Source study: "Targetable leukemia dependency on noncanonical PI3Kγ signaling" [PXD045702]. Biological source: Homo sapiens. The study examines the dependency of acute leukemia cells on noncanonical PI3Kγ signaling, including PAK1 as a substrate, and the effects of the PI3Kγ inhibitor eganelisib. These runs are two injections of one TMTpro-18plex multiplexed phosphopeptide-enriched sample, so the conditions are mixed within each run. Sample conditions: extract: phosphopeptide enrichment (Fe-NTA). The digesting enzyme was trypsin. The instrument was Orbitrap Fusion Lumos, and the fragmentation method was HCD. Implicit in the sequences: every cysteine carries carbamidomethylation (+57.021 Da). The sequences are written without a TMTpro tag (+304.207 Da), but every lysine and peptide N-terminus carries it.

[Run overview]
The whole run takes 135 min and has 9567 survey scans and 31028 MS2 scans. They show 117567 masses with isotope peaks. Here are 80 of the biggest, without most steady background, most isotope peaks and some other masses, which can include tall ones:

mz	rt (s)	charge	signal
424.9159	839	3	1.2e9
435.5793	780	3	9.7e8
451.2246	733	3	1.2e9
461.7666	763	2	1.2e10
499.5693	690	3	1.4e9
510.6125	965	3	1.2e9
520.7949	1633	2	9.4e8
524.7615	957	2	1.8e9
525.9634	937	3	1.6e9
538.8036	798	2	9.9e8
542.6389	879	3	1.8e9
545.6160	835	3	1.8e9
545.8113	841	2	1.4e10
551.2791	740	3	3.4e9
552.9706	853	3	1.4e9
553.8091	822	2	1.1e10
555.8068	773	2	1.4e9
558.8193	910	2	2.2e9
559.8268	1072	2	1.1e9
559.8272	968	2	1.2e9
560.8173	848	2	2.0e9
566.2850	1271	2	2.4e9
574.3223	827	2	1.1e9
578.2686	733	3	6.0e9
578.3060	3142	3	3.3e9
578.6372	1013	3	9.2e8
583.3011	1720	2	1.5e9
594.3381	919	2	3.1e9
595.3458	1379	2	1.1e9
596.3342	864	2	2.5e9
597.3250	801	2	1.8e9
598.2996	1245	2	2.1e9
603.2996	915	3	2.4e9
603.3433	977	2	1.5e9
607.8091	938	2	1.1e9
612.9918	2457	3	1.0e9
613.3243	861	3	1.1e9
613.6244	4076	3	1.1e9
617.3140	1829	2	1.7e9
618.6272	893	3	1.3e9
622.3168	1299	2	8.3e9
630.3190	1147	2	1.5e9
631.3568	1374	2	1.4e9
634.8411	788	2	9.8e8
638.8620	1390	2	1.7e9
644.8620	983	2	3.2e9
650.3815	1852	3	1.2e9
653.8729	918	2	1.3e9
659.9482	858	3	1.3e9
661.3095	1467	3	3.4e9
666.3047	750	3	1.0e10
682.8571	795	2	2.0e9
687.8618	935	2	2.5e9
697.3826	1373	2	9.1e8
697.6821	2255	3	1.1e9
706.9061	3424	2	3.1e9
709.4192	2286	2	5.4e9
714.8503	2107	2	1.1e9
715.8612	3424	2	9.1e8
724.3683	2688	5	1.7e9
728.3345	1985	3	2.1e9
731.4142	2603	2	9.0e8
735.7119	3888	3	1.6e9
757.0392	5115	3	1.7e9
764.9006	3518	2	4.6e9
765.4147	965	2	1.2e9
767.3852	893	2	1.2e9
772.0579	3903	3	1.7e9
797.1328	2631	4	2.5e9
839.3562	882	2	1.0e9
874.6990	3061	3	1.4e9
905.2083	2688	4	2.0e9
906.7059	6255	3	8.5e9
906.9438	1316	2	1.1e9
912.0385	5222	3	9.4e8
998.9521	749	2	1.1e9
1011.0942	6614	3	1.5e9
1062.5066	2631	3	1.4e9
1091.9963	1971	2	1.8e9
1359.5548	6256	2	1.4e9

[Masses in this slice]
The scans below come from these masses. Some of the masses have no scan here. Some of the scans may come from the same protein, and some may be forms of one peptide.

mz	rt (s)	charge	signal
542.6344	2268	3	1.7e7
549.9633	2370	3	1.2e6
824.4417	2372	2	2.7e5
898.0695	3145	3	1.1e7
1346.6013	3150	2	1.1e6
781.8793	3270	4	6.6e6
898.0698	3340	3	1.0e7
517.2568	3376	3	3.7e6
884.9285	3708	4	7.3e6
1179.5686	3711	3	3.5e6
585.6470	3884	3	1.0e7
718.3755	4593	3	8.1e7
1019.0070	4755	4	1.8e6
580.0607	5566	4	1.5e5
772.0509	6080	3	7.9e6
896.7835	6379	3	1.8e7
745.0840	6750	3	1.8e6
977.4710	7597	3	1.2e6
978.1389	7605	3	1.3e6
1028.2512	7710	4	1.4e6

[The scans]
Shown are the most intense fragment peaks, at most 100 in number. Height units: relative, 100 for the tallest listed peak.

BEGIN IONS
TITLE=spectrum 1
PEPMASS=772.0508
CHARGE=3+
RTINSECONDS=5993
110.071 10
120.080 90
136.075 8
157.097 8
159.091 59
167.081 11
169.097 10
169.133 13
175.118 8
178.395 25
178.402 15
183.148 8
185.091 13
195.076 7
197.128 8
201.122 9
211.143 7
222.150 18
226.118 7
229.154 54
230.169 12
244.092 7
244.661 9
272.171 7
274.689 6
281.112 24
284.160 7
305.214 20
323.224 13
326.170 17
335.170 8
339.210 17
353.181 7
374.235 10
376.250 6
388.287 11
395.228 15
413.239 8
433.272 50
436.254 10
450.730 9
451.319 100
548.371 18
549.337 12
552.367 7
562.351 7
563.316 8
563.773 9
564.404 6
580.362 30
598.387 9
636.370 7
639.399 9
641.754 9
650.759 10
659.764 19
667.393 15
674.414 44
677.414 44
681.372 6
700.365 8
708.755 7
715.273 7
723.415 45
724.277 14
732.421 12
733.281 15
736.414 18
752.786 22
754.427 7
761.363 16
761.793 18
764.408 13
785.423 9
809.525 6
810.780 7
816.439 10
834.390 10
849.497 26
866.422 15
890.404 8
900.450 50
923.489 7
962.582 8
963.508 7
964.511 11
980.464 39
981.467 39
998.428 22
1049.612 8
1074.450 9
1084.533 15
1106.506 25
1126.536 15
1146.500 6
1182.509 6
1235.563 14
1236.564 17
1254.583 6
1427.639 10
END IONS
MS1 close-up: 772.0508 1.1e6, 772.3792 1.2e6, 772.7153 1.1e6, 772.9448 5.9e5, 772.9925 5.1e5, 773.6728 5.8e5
Candidates, best first:
  MISDDNWSLLS[+79.9663]SEK as its M+1 isotope - very high
From: CASP8-associated protein 2 (CASP8AP2, Q9UKL3)
Annotated peaks: 159.091 = imm. W; 305.214 = intact tag; 436.254 = b1+; 451.319 = y1+; 549.337 = b2+; 562.351 = y2-H2O+; 580.362 = y2+; 636.370 = b3+; 667.393 = y3+; 736.414 = y4-H3PO4+; 834.390 = y4+; 849.497 = y5-H3PO4+; 866.422 = b5+; 962.582 = y6-H3PO4+; 980.464 = b6+; 981.467 = b6+ M+1; 1049.612 = y7-H3PO4+; 1235.563 = b8-H2O+; 1236.564 = b8-H2O+ M+1

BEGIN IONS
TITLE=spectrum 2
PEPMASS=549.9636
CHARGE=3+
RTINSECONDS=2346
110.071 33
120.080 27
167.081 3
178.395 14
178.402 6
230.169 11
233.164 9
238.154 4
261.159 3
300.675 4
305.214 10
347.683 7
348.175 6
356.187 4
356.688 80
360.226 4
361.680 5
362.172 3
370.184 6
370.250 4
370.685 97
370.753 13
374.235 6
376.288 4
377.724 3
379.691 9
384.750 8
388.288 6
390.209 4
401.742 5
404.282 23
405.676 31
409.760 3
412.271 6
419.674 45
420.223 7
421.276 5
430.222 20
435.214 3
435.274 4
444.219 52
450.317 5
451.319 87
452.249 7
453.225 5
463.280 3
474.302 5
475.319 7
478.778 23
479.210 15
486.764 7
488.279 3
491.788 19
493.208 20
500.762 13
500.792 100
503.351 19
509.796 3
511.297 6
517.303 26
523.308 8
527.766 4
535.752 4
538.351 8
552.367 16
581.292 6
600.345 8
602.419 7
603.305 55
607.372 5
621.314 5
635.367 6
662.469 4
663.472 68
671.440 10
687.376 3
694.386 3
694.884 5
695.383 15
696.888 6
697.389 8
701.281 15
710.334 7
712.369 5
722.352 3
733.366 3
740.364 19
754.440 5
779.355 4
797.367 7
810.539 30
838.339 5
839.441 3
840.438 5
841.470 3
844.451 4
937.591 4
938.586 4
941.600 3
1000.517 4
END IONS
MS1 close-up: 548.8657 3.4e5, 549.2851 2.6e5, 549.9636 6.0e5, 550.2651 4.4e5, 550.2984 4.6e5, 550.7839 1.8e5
Candidates, best first:
  S[+79.9663]NDHFIVK - very high
From: CASP8-associated protein 2 (CASP8AP2, Q9UKL3)
Annotated peaks: 110.071 = imm. H; 120.080 = imm. F; 233.164 = int. FI-CO; 261.159 = int. FI; 305.214 = intact tag; 360.226 = int. FIV; 370.685 = b4-H3PO4++; 419.674 = b4++; 444.219 = a1+; 451.319 = y1+; 474.302 = y5++; 488.279 = b2-H3PO4+; 493.208 = b5++; 500.762 = b6-H3PO4++; 517.303 = precursor-H3PO4+++; 523.308 = y6-NH3++; 603.305 = b3-H3PO4+; 663.472 = y3+; 701.281 = b3+; 740.364 = b4-H3PO4+; 810.539 = y4+; 838.339 = b4+; 1000.517 = b6-H3PO4+

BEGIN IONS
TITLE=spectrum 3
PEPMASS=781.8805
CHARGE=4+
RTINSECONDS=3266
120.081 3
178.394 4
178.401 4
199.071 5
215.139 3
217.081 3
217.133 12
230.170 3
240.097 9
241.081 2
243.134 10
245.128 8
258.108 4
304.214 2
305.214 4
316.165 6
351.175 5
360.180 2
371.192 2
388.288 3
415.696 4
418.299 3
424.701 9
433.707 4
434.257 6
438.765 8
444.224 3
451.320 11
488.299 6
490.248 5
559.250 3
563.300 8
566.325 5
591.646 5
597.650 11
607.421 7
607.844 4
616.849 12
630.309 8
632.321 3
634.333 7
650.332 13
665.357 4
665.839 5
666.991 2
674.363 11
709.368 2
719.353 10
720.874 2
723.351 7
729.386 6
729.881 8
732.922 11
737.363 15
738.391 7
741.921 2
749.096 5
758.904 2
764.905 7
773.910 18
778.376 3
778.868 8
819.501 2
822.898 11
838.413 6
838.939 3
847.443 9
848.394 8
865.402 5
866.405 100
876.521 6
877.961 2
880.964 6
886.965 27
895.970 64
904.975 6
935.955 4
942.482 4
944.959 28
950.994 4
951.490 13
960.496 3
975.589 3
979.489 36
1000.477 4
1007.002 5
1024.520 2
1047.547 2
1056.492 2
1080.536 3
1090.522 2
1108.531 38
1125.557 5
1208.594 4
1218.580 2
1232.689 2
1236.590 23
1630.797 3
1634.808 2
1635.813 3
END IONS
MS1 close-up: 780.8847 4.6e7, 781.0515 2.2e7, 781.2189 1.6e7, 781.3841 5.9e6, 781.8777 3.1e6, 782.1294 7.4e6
Candidates, best first:
  EESSELEQPFAQDTSS[+79.9663]VGPDRK - low
  EESSELEQPFAQDTS[+79.9663]SVGPDRK - low
From: Scaffold attachment factor B1 (SAFB, Q15424) (or a close relative)
Annotated peaks (best match): 120.081 = imm. F; 199.071 = int. ES-H2O; 215.139 = int. EL-CO; 217.081 = int. ES; 217.133 = int. PF-CO; 240.097 = int. EQ-H2O; 243.134 = int. EL; 245.128 = int. PF; 258.108 = int. EQ; 304.214 = y2++; 305.214 = intact tag; 316.165 = int. PFA; 371.192 = int. LEQ; 434.257 = b1+; 438.765 = y5++; 444.224 = y9+++; 451.320 = y1+; 488.299 = y6++; 559.250 = int. PFAQD; 563.300 = b2+; 566.325 = y8-H3PO4++; 607.421 = y2+; 616.849 = y9-H3PO4++; 630.309 = y14+++; 632.321 = b3-H2O+; 650.332 = b3+; 665.839 = y9++; 674.363 = y10-H3PO4++; 709.368 = a4+; 719.353 = b4-H2O+; 723.351 = y10++; 737.363 = b4+; 738.391 = y11-H3PO4++; 773.910 = y12-H3PO4++; 778.376 = y11-H2O++; 778.868 = y11-NH3++; 819.501 = y4+; 822.898 = y12++; 838.413 = a5+; 847.443 = y13-H3PO4++; 848.394 = b5-H2O+; 866.405 = b5+; 876.521 = y5+; 895.970 = y14-H3PO4++; 935.955 = y14-H2O++; 944.959 = y14++; 951.490 = a6+; 975.589 = y6+; 979.489 = b6+; 1000.477 = y15-NH3++; 1024.520 = y16-H3PO4++; 1080.536 = a7+; 1090.522 = b7-H2O+; 1108.531 = b7+; 1125.557 = y7-NH3+; 1208.594 = a8+; 1218.580 = b8-H2O+; 1232.689 = y9-H3PO4+; 1236.590 = b8+

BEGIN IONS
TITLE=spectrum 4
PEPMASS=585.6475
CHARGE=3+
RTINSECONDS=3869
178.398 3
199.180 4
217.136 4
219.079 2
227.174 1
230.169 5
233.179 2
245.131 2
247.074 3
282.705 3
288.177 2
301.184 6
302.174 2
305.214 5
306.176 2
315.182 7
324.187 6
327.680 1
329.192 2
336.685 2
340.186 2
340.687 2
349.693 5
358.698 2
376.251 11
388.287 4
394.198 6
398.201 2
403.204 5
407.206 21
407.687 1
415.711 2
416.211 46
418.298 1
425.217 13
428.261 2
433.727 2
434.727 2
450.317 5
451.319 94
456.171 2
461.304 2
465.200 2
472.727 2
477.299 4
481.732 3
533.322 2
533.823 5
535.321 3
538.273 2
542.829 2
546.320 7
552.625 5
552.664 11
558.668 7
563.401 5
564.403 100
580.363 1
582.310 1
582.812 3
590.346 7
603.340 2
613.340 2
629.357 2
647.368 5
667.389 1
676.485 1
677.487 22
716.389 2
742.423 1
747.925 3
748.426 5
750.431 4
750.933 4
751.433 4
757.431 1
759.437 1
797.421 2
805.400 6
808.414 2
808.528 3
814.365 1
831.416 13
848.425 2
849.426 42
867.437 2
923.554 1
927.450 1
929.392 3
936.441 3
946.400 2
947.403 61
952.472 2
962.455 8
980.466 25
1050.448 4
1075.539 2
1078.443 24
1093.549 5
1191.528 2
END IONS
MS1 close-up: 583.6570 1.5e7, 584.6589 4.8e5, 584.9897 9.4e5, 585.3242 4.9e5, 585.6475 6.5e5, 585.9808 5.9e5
Candidates, best first:
  ATS[+79.9663]TSDMLLK - high
  ATST[+79.9663]SDMLLK - very low
From: Pre-mRNA-splicing factor RBM22 (RBM22, Q9NW64)
Annotated peaks (best match): 199.180 = int. LL-CO; 217.136 = int. ML-CO; 219.079 = int. DM-CO; 227.174 = int. LL; 245.131 = int. ML; 247.074 = int. DM; 282.705 = y2++; 305.214 = intact tag; 376.251 = b1+; 451.319 = y1+; 477.299 = b2+; 546.320 = b3-H3PO4+; 564.403 = y2+; 647.368 = b4-H3PO4+; 677.487 = y3+; 808.528 = y4+; 814.365 = b5-H2O+; 849.426 = b6-H3PO4+; 923.554 = y5+; 929.392 = b6-H2O+; 947.403 = b6+; 980.466 = b7-H3PO4+; 1050.448 = a7+; 1078.443 = b7+; 1093.549 = b8-H3PO4+; 1191.528 = b8+

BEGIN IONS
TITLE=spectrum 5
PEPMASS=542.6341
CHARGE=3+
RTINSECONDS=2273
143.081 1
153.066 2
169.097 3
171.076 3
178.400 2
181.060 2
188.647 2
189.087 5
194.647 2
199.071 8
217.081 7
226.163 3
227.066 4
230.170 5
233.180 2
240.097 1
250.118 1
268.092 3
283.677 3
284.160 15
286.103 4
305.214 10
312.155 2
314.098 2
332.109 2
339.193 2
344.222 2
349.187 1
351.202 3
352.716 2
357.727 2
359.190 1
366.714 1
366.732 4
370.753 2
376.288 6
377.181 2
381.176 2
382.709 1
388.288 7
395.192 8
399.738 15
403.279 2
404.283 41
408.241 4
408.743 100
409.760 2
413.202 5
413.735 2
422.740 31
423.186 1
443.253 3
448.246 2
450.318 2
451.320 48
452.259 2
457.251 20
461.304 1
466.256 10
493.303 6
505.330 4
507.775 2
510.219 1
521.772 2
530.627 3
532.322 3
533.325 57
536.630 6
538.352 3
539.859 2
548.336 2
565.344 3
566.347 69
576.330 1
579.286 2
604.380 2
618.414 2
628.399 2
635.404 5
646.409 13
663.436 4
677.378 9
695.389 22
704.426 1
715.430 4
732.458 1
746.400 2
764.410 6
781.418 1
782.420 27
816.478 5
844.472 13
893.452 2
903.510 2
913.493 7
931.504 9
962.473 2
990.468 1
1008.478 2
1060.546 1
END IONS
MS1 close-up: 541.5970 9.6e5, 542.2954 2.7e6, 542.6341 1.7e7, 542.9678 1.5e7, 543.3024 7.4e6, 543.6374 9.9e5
Candidates, best first:
  RSVVS[+79.9663]FDK - low
  RS[+79.9663]VVSFDK - very low
From: Scaffold attachment factor B1 (SAFB, Q15424), if the peptide is right
Annotated peaks (best match): 226.163 = y1++; 283.677 = y2++; 305.214 = intact tag; 451.320 = y1+; 521.772 = b6-H2O++; 536.630 = precursor-H2O+++; 548.336 = y2-H2O+; 566.347 = y2+; 579.286 = b7-H2O++; 1060.546 = b6+

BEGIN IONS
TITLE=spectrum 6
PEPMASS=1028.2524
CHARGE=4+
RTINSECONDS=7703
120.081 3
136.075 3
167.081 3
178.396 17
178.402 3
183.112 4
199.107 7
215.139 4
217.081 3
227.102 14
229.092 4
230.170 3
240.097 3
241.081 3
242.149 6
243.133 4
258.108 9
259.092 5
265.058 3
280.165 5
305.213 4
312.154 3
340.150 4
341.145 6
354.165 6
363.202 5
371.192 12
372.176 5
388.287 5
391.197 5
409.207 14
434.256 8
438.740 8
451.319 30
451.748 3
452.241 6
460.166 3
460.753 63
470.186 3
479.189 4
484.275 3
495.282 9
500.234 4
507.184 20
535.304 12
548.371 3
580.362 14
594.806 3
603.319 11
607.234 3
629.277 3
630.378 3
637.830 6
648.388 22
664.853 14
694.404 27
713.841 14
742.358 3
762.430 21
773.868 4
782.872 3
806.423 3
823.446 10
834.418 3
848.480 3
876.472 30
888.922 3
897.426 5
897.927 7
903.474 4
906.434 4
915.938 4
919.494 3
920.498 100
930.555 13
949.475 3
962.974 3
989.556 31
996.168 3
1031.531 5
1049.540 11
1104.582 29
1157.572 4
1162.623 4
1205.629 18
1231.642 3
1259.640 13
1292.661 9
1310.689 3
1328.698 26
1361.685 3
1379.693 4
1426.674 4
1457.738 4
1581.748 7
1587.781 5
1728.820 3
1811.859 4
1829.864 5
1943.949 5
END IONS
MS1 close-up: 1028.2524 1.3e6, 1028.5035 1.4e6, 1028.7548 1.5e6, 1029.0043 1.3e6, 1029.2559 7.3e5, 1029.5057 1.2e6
Candidates, best first:
  ETINNLDTSSSDFTILQEIEEPS[+79.9663]LEPENEK - very high
From: Scaffold attachment factor B1 (SAFB, Q15424)
Annotated peaks: 120.081 = imm. F; 199.107 = int. EP-CO; 215.139 = int. TI; 217.081 = int. DT; 227.102 = int. EP; 229.092 = int. NN; 240.097 = int. QE-H2O; 241.081 = int. EE-H2O; 242.149 = int. LQ; 243.133 = int. EI; 258.108 = int. QE; 259.092 = int. EE; 265.058 = int. PS[+79.9663]; 305.213 = intact tag; 341.145 = int. PEN; 354.165 = int. EIE-H2O; 371.192 = int. LQE; 372.176 = int. EIE; 434.256 = b1+; 451.319 = y1+; 451.748 = y5-H2O++; 452.241 = y5-NH3++; 460.753 = y5++; 470.186 = int. EPEN; 484.275 = int. ILQE; 500.234 = int. QEIE; 507.184 = int. EPS[+79.9663]L; 535.304 = b2+; 580.362 = y2+; 630.378 = b3-H2O+; 648.388 = b3+; 664.853 = y9-H3PO4++; 694.404 = y3+; 713.841 = y9++; 762.430 = b4+; 806.423 = y4-NH3+; 823.446 = y4+; 848.480 = a5+; 876.472 = b5+; 903.474 = y5-NH3+; 920.498 = y5+; 989.556 = b6+; 1031.531 = y6-H2O+; 1049.540 = y6+; 1104.582 = b7+; 1162.623 = y7+; 1205.629 = b8+; 1231.642 = y8-H3PO4+; 1292.661 = b9+; 1328.698 = y9-H3PO4+; 1361.685 = b10-H2O+; 1379.693 = b10+; 1426.674 = y9+; 1457.738 = y10-H3PO4+; 1581.748 = b12+; 1728.820 = b13+; 1811.859 = b14-H2O+; 1829.864 = b14+

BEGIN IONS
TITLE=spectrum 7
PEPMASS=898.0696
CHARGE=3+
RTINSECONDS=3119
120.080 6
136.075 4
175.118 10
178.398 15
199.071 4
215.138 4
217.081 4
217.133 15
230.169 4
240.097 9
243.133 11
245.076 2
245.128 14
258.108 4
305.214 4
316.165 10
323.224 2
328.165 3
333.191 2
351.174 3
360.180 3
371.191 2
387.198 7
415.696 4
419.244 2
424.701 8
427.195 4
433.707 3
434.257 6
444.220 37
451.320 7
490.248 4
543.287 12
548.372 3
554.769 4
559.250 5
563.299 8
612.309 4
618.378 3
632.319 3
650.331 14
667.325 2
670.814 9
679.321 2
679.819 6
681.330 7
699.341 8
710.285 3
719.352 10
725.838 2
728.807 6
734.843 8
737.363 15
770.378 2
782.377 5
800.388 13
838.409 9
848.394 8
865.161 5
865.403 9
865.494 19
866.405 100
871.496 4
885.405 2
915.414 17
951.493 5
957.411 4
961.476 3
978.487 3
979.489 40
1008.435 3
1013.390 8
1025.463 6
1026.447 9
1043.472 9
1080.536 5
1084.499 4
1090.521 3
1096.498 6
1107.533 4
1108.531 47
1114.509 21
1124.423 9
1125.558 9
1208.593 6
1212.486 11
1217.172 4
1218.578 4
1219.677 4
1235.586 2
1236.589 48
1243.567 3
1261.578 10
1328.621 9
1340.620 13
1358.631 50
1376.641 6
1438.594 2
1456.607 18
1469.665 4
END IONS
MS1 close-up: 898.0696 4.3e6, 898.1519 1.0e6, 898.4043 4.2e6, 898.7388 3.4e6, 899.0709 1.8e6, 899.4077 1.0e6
Candidates, best first:
  EESSELEQPFAQDTSS[+79.9663]VGPDR - high
  EESSELEQPFAQDTS[+79.9663]SVGPDR - very low
From: Scaffold attachment factor B1 (SAFB, Q15424) (or a close relative)
Annotated peaks (best match): 120.080 = imm. F; 175.118 = y1+; 199.071 = int. ES-H2O; 215.138 = int. EL-CO; 217.081 = int. ES; 217.133 = int. PF-CO; 240.097 = int. EQ-H2O; 243.133 = int. EL; 245.128 = int. PF; 258.108 = int. EQ; 305.214 = intact tag; 316.165 = int. PFA; 371.191 = int. LEQ; 387.198 = y3+; 427.195 = y4-NH3+; 434.257 = b1+; 444.220 = y4+; 543.287 = y5+; 559.250 = int. PFAQD; 563.299 = b2+; 612.309 = y6-H3PO4+; 632.319 = b3-H2O+; 650.331 = b3+; 679.819 = y13-H3PO4++; 699.341 = y7-H3PO4+; 710.285 = y6+; 719.352 = b4-H2O+; 728.807 = y13++; 737.363 = b4+; 800.388 = y8-H3PO4+; 838.409 = a5+; 848.394 = b5-H2O+; 865.403 = precursor-H3PO4+++; 866.405 = b5+; 915.414 = y9-H3PO4+; 951.493 = a6+; 961.476 = b6-H2O+; 979.489 = b6+; 1013.390 = y9+; 1043.472 = y10-H3PO4+; 1080.536 = a7+; 1090.521 = b7-H2O+; 1108.531 = b7+; 1114.509 = y11-H3PO4+; 1124.423 = y10-NH3+; 1208.593 = a8+; 1212.486 = y11+; 1218.578 = b8-H2O+; 1236.589 = b8+; 1261.578 = y12-H3PO4+; 1358.631 = y13-H3PO4+; 1438.594 = y13-H2O+; 1456.607 = y13+

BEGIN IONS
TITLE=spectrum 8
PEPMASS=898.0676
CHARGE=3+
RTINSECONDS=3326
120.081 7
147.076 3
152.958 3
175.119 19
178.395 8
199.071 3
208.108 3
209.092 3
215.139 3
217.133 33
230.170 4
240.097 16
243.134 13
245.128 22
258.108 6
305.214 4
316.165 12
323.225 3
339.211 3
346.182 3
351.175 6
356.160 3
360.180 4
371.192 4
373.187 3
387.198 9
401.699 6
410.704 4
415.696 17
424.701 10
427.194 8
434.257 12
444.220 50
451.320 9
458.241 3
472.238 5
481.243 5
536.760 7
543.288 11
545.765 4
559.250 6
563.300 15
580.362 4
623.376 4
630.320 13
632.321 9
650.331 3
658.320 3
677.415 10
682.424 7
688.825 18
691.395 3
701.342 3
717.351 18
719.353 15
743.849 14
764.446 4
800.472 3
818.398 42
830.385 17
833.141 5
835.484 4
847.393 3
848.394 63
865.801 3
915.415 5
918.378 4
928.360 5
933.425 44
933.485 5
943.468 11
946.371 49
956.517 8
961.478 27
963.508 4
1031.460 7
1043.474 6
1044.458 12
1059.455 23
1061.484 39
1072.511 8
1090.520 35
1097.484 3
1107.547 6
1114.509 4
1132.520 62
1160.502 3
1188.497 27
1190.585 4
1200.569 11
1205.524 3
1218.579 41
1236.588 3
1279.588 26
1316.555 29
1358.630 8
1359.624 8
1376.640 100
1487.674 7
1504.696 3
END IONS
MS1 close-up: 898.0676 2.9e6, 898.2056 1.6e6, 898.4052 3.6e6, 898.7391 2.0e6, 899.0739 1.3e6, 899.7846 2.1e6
Same precursor as scan 7, but 3 min later. A modification may sit on another residue here, which would move the fragments between the two sites. Recurring here: that scan's b1+, b2+, b3+, y1+, y3+, y4+ and y5+.
Candidates, best first:
  EESS[+79.9663]ELEQPFAQDTSSVGPDR - moderate
  EES[+79.9663]SELEQPFAQDTSSVGPDR - very low
From: Scaffold attachment factor B1 (SAFB, Q15424) (or a close relative)
Annotated peaks (best match): 120.081 = imm. F; 175.119 = y1+; 215.139 = int. EL-CO; 217.133 = int. PF-CO; 240.097 = int. EQ-H2O; 243.134 = int. EL; 245.128 = int. PF; 258.108 = int. EQ; 305.214 = intact tag; 316.165 = int. PFA; 371.192 = int. LEQ; 373.187 = int. QPF; 387.198 = y3+; 427.194 = y4-NH3+; 434.257 = b1+; 444.220 = y4+; 543.288 = y5+; 559.250 = int. PFAQD; 563.300 = b2+; 630.320 = y6+; 632.321 = b3-H2O+; 650.331 = b3+; 688.825 = y13++; 717.351 = y7+; 719.353 = b4-H3PO4+; 743.849 = y14-H2O++; 818.398 = y8+; 848.394 = b5-H3PO4+; 915.415 = y9-H2O+; 918.378 = a5+; 928.360 = b5-H2O+; 933.425 = y9+; 946.371 = b5+; 961.478 = b6-H3PO4+; 1031.460 = a6+; 1043.474 = y10-H2O+; 1044.458 = y10-NH3+; 1059.455 = b6+; 1061.484 = y10+; 1090.520 = b7-H3PO4+; 1114.509 = y11-H2O+; 1132.520 = y11+; 1160.502 = a7+; 1188.497 = b7+; 1218.579 = b8-H3PO4+; 1279.588 = y12+; 1316.555 = b8+; 1358.630 = y13-H2O+; 1359.624 = y13-NH3+; 1376.640 = y13+; 1487.674 = y14-NH3+; 1504.696 = y14+

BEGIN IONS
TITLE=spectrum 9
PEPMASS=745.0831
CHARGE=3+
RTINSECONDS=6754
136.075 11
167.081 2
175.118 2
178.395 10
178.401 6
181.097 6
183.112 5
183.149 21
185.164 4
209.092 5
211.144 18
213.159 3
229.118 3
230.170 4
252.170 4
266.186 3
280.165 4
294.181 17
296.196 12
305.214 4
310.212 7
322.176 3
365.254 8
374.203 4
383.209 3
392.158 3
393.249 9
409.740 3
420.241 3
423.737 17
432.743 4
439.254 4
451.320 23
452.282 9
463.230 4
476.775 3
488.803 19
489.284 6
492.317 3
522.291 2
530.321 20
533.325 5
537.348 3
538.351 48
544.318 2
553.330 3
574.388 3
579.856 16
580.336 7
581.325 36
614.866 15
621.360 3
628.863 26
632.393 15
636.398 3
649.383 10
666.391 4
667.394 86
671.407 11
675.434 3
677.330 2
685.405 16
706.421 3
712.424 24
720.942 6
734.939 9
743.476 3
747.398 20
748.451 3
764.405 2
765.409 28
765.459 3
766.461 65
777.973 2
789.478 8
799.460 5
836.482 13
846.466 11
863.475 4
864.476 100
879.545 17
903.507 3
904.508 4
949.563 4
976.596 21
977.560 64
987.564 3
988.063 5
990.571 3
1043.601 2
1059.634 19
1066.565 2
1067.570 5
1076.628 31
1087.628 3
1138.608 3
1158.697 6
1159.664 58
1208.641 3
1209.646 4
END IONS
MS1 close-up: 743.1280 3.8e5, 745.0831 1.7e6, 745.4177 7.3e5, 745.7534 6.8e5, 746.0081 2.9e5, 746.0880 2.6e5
Candidates, best first:
  FEPSVIVT[+79.9663]PLVESK - very high
From: CASP8-associated protein 2 (CASP8AP2, Q9UKL3)
Annotated peaks: 183.149 = int. PL-CO; 185.164 = int. VI-CO; 211.144 = int. PL; 213.159 = int. VI; 229.118 = int. VE; 305.214 = intact tag; 310.212 = int. PLV; 392.158 = int. T[+79.9663]PL; 439.254 = int. PLVE; 451.320 = y1+; 452.282 = b1+; 488.803 = y6++; 530.321 = y7-H3PO4++; 538.351 = y2+; 553.330 = a2+; 579.856 = y8-H3PO4++; 581.325 = b2+; 636.398 = y9-H3PO4++; 649.383 = y3-H2O+; 667.394 = y3+; 677.330 = int. PSVIVT[+79.9663]; 712.424 = precursor-H3PO4+++; 747.398 = b4-H2O+; 748.451 = y4-H2O+; 765.409 = b4+; 766.461 = y4+; 777.973 = y12-H3PO4++; 836.482 = a5+; 846.466 = b5-H2O+; 864.476 = b5+; 879.545 = y5+; 949.563 = a6+; 976.596 = y6+; 977.560 = b6+; 1059.634 = y7-H3PO4+; 1076.628 = b7+; 1158.697 = y8-H3PO4+; 1159.664 = b8-H3PO4+

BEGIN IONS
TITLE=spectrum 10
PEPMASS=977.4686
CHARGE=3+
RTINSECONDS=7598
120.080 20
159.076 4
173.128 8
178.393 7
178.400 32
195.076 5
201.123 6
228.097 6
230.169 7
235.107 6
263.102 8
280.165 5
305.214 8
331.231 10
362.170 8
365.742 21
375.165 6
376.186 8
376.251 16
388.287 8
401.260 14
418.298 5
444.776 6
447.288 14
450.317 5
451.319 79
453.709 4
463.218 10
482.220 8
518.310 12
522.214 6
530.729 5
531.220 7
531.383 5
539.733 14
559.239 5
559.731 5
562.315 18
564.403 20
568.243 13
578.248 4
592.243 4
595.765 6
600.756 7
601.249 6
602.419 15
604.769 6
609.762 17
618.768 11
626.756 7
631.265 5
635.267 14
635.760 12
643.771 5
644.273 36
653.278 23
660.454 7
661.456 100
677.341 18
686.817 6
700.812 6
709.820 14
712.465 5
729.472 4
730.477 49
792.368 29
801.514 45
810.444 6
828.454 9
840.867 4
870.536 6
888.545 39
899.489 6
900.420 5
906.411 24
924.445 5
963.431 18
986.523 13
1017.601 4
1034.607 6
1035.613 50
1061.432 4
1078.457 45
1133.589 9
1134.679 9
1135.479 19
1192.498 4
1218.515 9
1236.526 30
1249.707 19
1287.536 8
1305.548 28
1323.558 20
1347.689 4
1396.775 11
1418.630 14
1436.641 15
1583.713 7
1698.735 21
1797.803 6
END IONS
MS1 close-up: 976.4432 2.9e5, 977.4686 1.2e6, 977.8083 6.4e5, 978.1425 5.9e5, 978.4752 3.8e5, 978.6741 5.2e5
Candidates, best first:
  AADDDNGDGTSLFDVFSAS[+79.9663]PLK - very high
From: CASP8-associated protein 2 (CASP8AP2, Q9UKL3)
Annotated peaks: 120.080 = imm. F; 159.076 = int. GT; 173.128 = int. SL-CO; 201.123 = int. SL; 235.107 = int. FS; 263.102 = int. FD; 305.214 = intact tag; 331.231 = y3++; 362.170 = int. FDV; 365.742 = y4-H3PO4++; 376.186 = int. LFD; 376.251 = b1+; 401.260 = y5-H3PO4++; 444.776 = y6-H3PO4++; 447.288 = b2+; 451.319 = y1+; 463.218 = int. SLFD; 518.310 = y7-H3PO4++; 562.315 = b3+; 564.403 = y2+; 661.456 = y3+; 677.341 = b4+; 730.477 = y4-H3PO4+; 792.368 = b5+; 801.514 = y5-H3PO4+; 810.444 = y4-H2O+; 828.454 = y4+; 888.545 = y6-H3PO4+; 899.489 = y5+; 906.411 = b6+; 963.431 = b7+; 986.523 = y6+; 1035.613 = y7-H3PO4+; 1061.432 = b8-NH3+; 1078.457 = b8+; 1133.589 = y7+; 1134.679 = y8-H3PO4+; 1135.479 = b9+; 1218.515 = b10-H2O+; 1236.526 = b10+; 1249.707 = y9-H3PO4+; 1305.548 = b11-H2O+; 1323.558 = b11+; 1347.689 = y9+; 1396.775 = y10-H3PO4+; 1418.630 = b12-H2O+; 1436.641 = b12+; 1583.713 = b13+; 1698.735 = b14+; 1797.803 = b15+

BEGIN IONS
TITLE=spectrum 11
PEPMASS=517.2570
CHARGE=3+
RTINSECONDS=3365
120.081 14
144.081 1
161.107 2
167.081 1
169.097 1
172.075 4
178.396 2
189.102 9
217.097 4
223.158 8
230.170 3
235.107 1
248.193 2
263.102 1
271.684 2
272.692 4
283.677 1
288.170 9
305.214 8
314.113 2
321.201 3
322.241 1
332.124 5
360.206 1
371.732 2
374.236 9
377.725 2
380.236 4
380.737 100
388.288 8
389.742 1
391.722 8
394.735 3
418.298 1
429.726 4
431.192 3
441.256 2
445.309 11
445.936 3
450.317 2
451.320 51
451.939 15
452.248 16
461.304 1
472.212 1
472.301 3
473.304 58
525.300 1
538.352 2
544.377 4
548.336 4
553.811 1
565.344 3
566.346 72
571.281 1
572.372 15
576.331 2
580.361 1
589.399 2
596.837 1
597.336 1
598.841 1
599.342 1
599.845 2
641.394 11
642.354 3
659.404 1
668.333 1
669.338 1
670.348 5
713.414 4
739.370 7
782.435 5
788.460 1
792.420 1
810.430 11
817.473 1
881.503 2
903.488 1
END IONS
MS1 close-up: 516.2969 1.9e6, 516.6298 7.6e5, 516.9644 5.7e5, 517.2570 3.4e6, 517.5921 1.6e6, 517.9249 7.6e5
Candidates, best first:
  S[+79.9663]VVS[+79.9663]FDK - very high
From: Scaffold attachment factor B1 (SAFB, Q15424)
Annotated peaks: 120.081 = imm. F; 235.107 = int. FD-CO; 263.102 = int. FD; 283.677 = y2++; 305.214 = intact tag; 391.722 = y4-H3PO4++; 441.256 = y5-H3PO4++; 451.320 = y1+; 472.212 = b1+; 473.304 = b2-H3PO4+; 548.336 = y2-H2O+; 566.346 = y2+; 571.281 = b2+; 572.372 = b3-H3PO4+; 642.354 = a3+; 670.348 = b3+; 713.414 = y3+; 739.370 = b4-H3PO4+; 782.435 = y4-H3PO4+; 881.503 = y5-H3PO4+

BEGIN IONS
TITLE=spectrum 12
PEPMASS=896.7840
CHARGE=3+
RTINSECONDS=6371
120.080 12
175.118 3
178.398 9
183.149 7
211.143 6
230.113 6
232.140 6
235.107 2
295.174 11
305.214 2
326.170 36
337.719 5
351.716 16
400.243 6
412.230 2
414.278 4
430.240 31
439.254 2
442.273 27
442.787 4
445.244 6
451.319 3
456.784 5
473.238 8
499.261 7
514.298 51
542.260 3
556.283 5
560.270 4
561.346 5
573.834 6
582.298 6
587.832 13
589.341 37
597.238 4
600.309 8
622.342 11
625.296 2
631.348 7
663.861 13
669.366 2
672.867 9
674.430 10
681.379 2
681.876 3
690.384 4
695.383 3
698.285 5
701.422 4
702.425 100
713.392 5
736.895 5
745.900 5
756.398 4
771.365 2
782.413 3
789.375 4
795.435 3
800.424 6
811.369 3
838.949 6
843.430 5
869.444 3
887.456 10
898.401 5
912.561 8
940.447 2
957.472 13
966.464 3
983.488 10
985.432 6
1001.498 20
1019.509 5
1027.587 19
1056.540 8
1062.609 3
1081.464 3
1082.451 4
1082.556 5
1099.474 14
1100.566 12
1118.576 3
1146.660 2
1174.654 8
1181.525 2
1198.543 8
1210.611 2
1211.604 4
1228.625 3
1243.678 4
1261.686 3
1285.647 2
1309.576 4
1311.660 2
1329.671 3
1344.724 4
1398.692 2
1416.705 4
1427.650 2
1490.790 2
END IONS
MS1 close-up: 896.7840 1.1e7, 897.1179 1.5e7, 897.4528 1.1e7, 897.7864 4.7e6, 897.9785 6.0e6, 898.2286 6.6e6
Candidates, best first:
  HFLPLDFSTQVNSSLTS[+79.9663]PTGR - very high
From: Retinoic acid receptor RXR-alpha (RXRA, P19793)
Annotated peaks: 120.080 = imm. F; 175.118 = y1+; 183.149 = int. LP-CO; 211.143 = int. LP; 230.113 = int. TQ; 232.140 = y2+; 235.107 = int. FS; 295.174 = b2++; 305.214 = intact tag; 326.170 = int. PLD; 351.716 = b3++; 400.243 = b4++; 412.230 = y4-H2O+; 414.278 = a1+; 430.240 = y4+; 439.254 = int. LPLD; 442.273 = b1+; 456.784 = b5++; 473.238 = int. PLDF; 499.261 = y5-H3PO4+; 514.298 = b6++; 560.270 = int. PLDFS; 561.346 = a2+; 587.832 = b7++; 589.341 = b2+; 597.238 = y5+; 600.309 = y6-H3PO4+; 622.342 = b8-H2O++; 631.348 = b8++; 672.867 = b9-H2O++; 674.430 = a3+; 681.876 = b9++; 698.285 = y6+; 702.425 = b3+; 713.392 = y7-H3PO4+; 736.895 = b10-H2O++; 745.900 = b10++; 795.435 = b11++; 800.424 = y8-H3PO4+; 811.369 = y7+; 887.456 = y9-H3PO4+; 898.401 = y8+; 912.561 = b5+; 985.432 = y9+; 1001.498 = y10-H3PO4+; 1027.587 = b6+; 1081.464 = y10-H2O+; 1082.451 = y10-NH3+; 1099.474 = y10+; 1100.566 = y11-H3PO4+; 1146.660 = a7+; 1174.654 = b7+; 1181.525 = y11-NH3+; 1198.543 = y11+; 1228.625 = y12-H3PO4+; 1243.678 = b8-H2O+; 1261.686 = b8+; 1309.576 = y12-NH3+; 1329.671 = y13-H3PO4+; 1344.724 = b9-H2O+; 1416.705 = y14-H3PO4+; 1427.650 = y13+; 1490.790 = b10+

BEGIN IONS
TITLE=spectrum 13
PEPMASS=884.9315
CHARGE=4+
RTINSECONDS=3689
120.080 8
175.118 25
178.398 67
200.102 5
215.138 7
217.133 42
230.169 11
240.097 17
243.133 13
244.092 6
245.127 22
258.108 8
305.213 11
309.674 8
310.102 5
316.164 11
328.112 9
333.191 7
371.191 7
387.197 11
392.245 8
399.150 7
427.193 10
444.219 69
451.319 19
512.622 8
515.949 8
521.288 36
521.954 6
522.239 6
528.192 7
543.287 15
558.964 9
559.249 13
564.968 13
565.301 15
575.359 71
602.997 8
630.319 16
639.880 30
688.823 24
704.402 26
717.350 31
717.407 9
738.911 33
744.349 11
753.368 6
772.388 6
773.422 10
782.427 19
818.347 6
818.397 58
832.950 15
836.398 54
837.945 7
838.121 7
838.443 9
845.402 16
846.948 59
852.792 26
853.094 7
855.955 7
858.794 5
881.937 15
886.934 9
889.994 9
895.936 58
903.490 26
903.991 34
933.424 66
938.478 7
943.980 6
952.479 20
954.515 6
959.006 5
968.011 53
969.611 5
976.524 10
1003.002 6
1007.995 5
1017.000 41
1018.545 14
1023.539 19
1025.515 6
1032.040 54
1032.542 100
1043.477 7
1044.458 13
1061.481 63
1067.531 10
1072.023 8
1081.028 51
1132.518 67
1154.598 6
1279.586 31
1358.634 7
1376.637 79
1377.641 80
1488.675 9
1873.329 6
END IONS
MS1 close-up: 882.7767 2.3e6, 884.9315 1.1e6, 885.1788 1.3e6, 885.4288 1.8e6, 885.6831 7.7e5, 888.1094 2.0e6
Relative to scan 7, this peptide measures about 844.51 Da heavier. The peaks in common include scan 7's y1+, y3+, y4+ and y5+.
Candidates, best first:
  SEPVKEES[+79.9663]SELEQPFAQDTSSVGPDR - high
  SEPVKEESS[+79.9663]ELEQPFAQDTSSVGPDR - very low
From: Scaffold attachment factor B1 (SAFB, Q15424) (or a close relative)
Annotated peaks (best match): 120.080 = imm. F; 175.118 = y1+; 200.102 = int. AQ; 215.138 = int. EL-CO; 217.133 = int. PF-CO; 240.097 = int. EQ-H2O; 243.133 = int. EL; 244.092 = int. QD; 245.127 = int. PF; 258.108 = int. EQ; 305.213 = intact tag; 316.164 = int. PFA; 371.191 = int. LEQ; 387.197 = y3+; 392.245 = b1+; 427.193 = y4-NH3+; 444.219 = y4+; 521.288 = b2+; 522.239 = y10-H2O++; 543.287 = y5+; 559.249 = int. PFAQD; 575.359 = b5++; 630.319 = y6+; 639.880 = b6++; 688.823 = y13++; 704.402 = b7++; 717.350 = y7+; 717.407 = b4+; 738.911 = b8-H3PO4++; 782.427 = b9-H3PO4++; 818.397 = y8+; 846.948 = b10-H3PO4++; 886.934 = b10-H2O++; 895.936 = b10++; 903.490 = b11-H3PO4++; 903.991 = b11-H3PO4++ M+1; 933.424 = y9+; 952.479 = b11++; 968.011 = b12-H3PO4++; 1007.995 = b12-H2O++; 1017.000 = b12++; 1032.040 = b13-H3PO4++; 1032.542 = b13-H3PO4++ M+1; 1043.477 = y10-H2O+; 1044.458 = y10-NH3+; 1061.481 = y10+; 1072.023 = b13-H2O++; 1081.028 = b13++; 1132.518 = y11+; 1279.586 = y12+; 1358.634 = y13-H2O+; 1376.637 = y13+; 1377.641 = y13+ M+1

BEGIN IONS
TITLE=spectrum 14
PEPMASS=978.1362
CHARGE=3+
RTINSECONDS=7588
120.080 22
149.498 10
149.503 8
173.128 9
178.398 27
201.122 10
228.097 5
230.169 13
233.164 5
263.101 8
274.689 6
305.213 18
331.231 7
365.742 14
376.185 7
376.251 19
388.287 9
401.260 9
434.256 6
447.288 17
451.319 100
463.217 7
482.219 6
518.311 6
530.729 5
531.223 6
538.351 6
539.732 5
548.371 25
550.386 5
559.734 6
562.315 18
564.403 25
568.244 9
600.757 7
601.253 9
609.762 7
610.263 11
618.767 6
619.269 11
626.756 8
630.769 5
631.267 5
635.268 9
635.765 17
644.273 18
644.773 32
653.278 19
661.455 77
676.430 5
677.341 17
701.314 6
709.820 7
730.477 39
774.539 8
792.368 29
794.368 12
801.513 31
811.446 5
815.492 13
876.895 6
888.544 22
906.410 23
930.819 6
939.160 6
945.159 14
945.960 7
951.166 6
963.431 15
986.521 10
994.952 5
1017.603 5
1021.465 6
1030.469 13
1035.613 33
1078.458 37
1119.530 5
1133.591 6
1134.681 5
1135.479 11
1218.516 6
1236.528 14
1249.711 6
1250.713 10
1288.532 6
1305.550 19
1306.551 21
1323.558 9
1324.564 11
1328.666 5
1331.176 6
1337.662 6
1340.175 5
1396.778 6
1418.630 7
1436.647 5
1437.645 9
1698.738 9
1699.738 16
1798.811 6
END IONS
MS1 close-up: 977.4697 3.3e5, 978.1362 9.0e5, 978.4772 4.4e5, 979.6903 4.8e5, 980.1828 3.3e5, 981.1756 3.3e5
Candidates, best first:
  AADDDNGDGTSLFDVFSAS[+79.9663]PLK as its M+2 isotope - very high
From: CASP8-associated protein 2 (CASP8AP2, Q9UKL3)
Annotated peaks: 120.080 = imm. F; 173.128 = int. SL-CO; 201.122 = int. SL; 263.101 = int. FD; 305.213 = intact tag; 331.231 = y3++; 365.742 = y4-H3PO4++; 376.185 = int. LFD; 376.251 = b1+; 401.260 = y5-H3PO4++; 447.288 = b2+; 451.319 = y1+; 463.217 = int. SLFD; 518.311 = y7-H3PO4++; 562.315 = b3+; 564.403 = y2+; 661.455 = y3+; 677.341 = b4+; 730.477 = y4-H3PO4+; 792.368 = b5+; 801.513 = y5-H3PO4+; 888.544 = y6-H3PO4+; 906.410 = b6+; 963.431 = b7+; 986.521 = y6+; 1035.613 = y7-H3PO4+; 1078.458 = b8+; 1133.591 = y7+; 1134.681 = y8-H3PO4+; 1135.479 = b9+; 1218.516 = b10-H2O+; 1236.528 = b10+; 1249.711 = y9-H3PO4+; 1250.713 = y9-H3PO4+ M+1; 1305.550 = b11-H2O+; 1306.551 = b11-H2O+ M+1; 1323.558 = b11+; 1324.564 = b11+ M+1; 1396.778 = y10-H3PO4+; 1418.630 = b12-H2O+; 1436.647 = b12+; 1437.645 = b12+ M+1; 1698.738 = b14+; 1699.738 = b14+ M+1

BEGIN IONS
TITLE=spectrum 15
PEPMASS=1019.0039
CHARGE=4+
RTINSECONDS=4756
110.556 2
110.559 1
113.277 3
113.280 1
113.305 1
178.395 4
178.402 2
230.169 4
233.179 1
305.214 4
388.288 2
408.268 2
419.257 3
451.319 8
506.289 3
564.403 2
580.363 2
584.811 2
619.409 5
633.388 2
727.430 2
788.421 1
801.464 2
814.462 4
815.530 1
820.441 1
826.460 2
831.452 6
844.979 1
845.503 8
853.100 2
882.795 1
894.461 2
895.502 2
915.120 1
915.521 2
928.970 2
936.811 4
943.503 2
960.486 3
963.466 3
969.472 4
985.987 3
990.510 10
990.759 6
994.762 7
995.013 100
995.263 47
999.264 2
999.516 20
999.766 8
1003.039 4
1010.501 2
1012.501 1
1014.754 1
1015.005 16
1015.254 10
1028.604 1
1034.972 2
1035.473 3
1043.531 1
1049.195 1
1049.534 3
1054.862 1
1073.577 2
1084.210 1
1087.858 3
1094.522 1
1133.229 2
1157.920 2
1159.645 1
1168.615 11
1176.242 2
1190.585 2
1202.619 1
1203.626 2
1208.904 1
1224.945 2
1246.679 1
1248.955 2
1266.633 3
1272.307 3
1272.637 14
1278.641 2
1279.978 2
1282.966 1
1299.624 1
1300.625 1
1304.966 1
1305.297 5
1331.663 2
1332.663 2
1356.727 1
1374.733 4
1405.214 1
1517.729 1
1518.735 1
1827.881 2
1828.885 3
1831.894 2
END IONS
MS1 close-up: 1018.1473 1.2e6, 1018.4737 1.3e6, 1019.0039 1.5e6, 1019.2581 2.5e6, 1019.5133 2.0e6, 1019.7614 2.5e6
Candidates, best first:
  NSPLDELEEGEIRS[+79.9663]DSETSKPQESFEK - high
From: CASP8-associated protein 2 (CASP8AP2, Q9UKL3)
Annotated peaks: 305.214 = intact tag; 419.257 = b1+; 451.319 = y1+; 506.289 = b2+; 580.363 = y2+; 584.811 = y7++; 727.430 = y3+; 814.462 = y4+; 831.452 = b5+; 943.503 = y5+; 960.486 = b6+; 985.987 = b15-H3PO4++; 1003.039 = y12++; 1014.754 = precursor-NH3++++; 1034.972 = b15++; 1035.473 = b15++ M+1; 1073.577 = b7+; 1168.615 = y7+; 1202.619 = b8+; 1203.626 = b8+ M+1; 1278.641 = y16++; 1331.663 = b9+; 1332.663 = b9+ M+1; 1517.729 = b11+; 1518.735 = b11+ M+1; 1827.881 = y26++

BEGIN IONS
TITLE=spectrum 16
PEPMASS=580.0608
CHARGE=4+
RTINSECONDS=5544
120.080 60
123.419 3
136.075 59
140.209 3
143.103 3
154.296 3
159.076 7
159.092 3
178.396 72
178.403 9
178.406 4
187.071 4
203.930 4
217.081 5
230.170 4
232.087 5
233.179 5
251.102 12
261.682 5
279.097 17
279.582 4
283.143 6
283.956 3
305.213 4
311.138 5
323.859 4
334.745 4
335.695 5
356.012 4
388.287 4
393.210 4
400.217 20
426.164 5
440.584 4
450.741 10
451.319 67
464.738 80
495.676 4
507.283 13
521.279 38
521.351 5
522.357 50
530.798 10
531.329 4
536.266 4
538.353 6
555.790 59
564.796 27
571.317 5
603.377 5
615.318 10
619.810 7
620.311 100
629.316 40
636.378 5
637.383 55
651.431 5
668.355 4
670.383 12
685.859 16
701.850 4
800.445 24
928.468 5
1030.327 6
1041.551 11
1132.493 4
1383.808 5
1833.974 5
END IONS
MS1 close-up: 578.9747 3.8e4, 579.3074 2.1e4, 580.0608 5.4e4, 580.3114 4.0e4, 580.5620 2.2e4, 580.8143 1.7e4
Candidates, best first:
  EHVEEISELFYDAK - very high
From: RuvB-like 1 (RUVBL1, Q9Y265)
Annotated peaks: 120.080 = imm. F; 136.075 = imm. Y; 159.076 = int. DA-CO; 187.071 = int. DA; 217.081 = int. SE; 251.102 = int. YD-CO; 261.682 = y2++; 279.097 = int. YD; 283.143 = int. FY-CO; 305.213 = intact tag; 311.138 = int. FY; 335.695 = b3++; 400.217 = b4++; 426.164 = int. FYD; 451.319 = y1+; 464.738 = b5++; 521.279 = b6++; 522.357 = y2+; 530.798 = y6++; 555.790 = b7-H2O++; 564.796 = b7++; 571.317 = b2+; 620.311 = b8-H2O++; 629.316 = b8++; 637.383 = y3+; 670.383 = b3+; 685.859 = b9++; 800.445 = y4+; 928.468 = b5+; 1041.551 = b6+

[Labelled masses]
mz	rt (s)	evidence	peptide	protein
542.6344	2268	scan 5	RSVVS[+79.9663]FDK (only a guess)	SAFB, if the peptide is right
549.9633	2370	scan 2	S[+79.9663]NDHFIVK	CASP8AP2
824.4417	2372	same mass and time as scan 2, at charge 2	S[+79.9663]NDHFIVK	CASP8AP2
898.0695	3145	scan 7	EESSELEQPFAQDTSS[+79.9663]VGPDR (site uncertain)	SAFB (or a close relative)
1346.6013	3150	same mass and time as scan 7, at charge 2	EESSELEQPFAQDTSS[+79.9663]VGPDR (site uncertain)	SAFB (or a close relative)
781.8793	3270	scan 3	EESSELEQPFAQDTSS[+79.9663]VGPDRK (site uncertain)	SAFB (or a close relative)
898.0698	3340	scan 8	EESS[+79.9663]ELEQPFAQDTSSVGPDR (site uncertain)	SAFB (or a close relative)
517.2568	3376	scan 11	S[+79.9663]VVS[+79.9663]FDK	SAFB
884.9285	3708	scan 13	SEPVKEES[+79.9663]SELEQPFAQDTSSVGPDR (site uncertain)	SAFB (or a close relative)
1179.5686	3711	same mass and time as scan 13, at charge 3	SEPVKEES[+79.9663]SELEQPFAQDTSSVGPDR (site uncertain)	SAFB (or a close relative)
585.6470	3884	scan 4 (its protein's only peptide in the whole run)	ATS[+79.9663]TSDMLLK (site uncertain)	RBM22 (rests on one peptide)
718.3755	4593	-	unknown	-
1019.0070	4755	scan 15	NSPLDELEEGEIRS[+79.9663]DSETSKPQESFEK	CASP8AP2
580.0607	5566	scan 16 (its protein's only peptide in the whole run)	EHVEEISELFYDAK	RUVBL1 (rests on one peptide)
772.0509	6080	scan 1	MISDDNWSLLS[+79.9663]SEK as its M+1 isotope	CASP8AP2
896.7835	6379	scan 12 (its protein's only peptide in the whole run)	HFLPLDFSTQVNSSLTS[+79.9663]PTGR	RXRA (rests on one peptide)
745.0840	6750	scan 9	FEPSVIVT[+79.9663]PLVESK	CASP8AP2
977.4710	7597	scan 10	AADDDNGDGTSLFDVFSAS[+79.9663]PLK	CASP8AP2
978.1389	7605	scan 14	AADDDNGDGTSLFDVFSAS[+79.9663]PLK as its M+2 isotope	CASP8AP2
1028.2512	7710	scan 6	ETINNLDTSSSDFTILQEIEEPS[+79.9663]LEPENEK	SAFB

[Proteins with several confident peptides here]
- Scans 1, 2, 9, 10, 14 and 15: 5 peptides of CASP8-associated protein 2 (CASP8AP2, Q9UKL3). These scans cover residues 2-23, 786-799, 927-953, 1373-1386 and 1537-1544 of its 1982 residues.
- Scans 3, 6, 7, 8, 11 and 13: 5 peptides of Scaffold attachment factor B1 (SAFB, Q15424). These scans cover residues 187-216, 227-253 and 601-607 of its 915 residues. 3 of the peptides could also come from a close relative. Scan 5 may belong here too.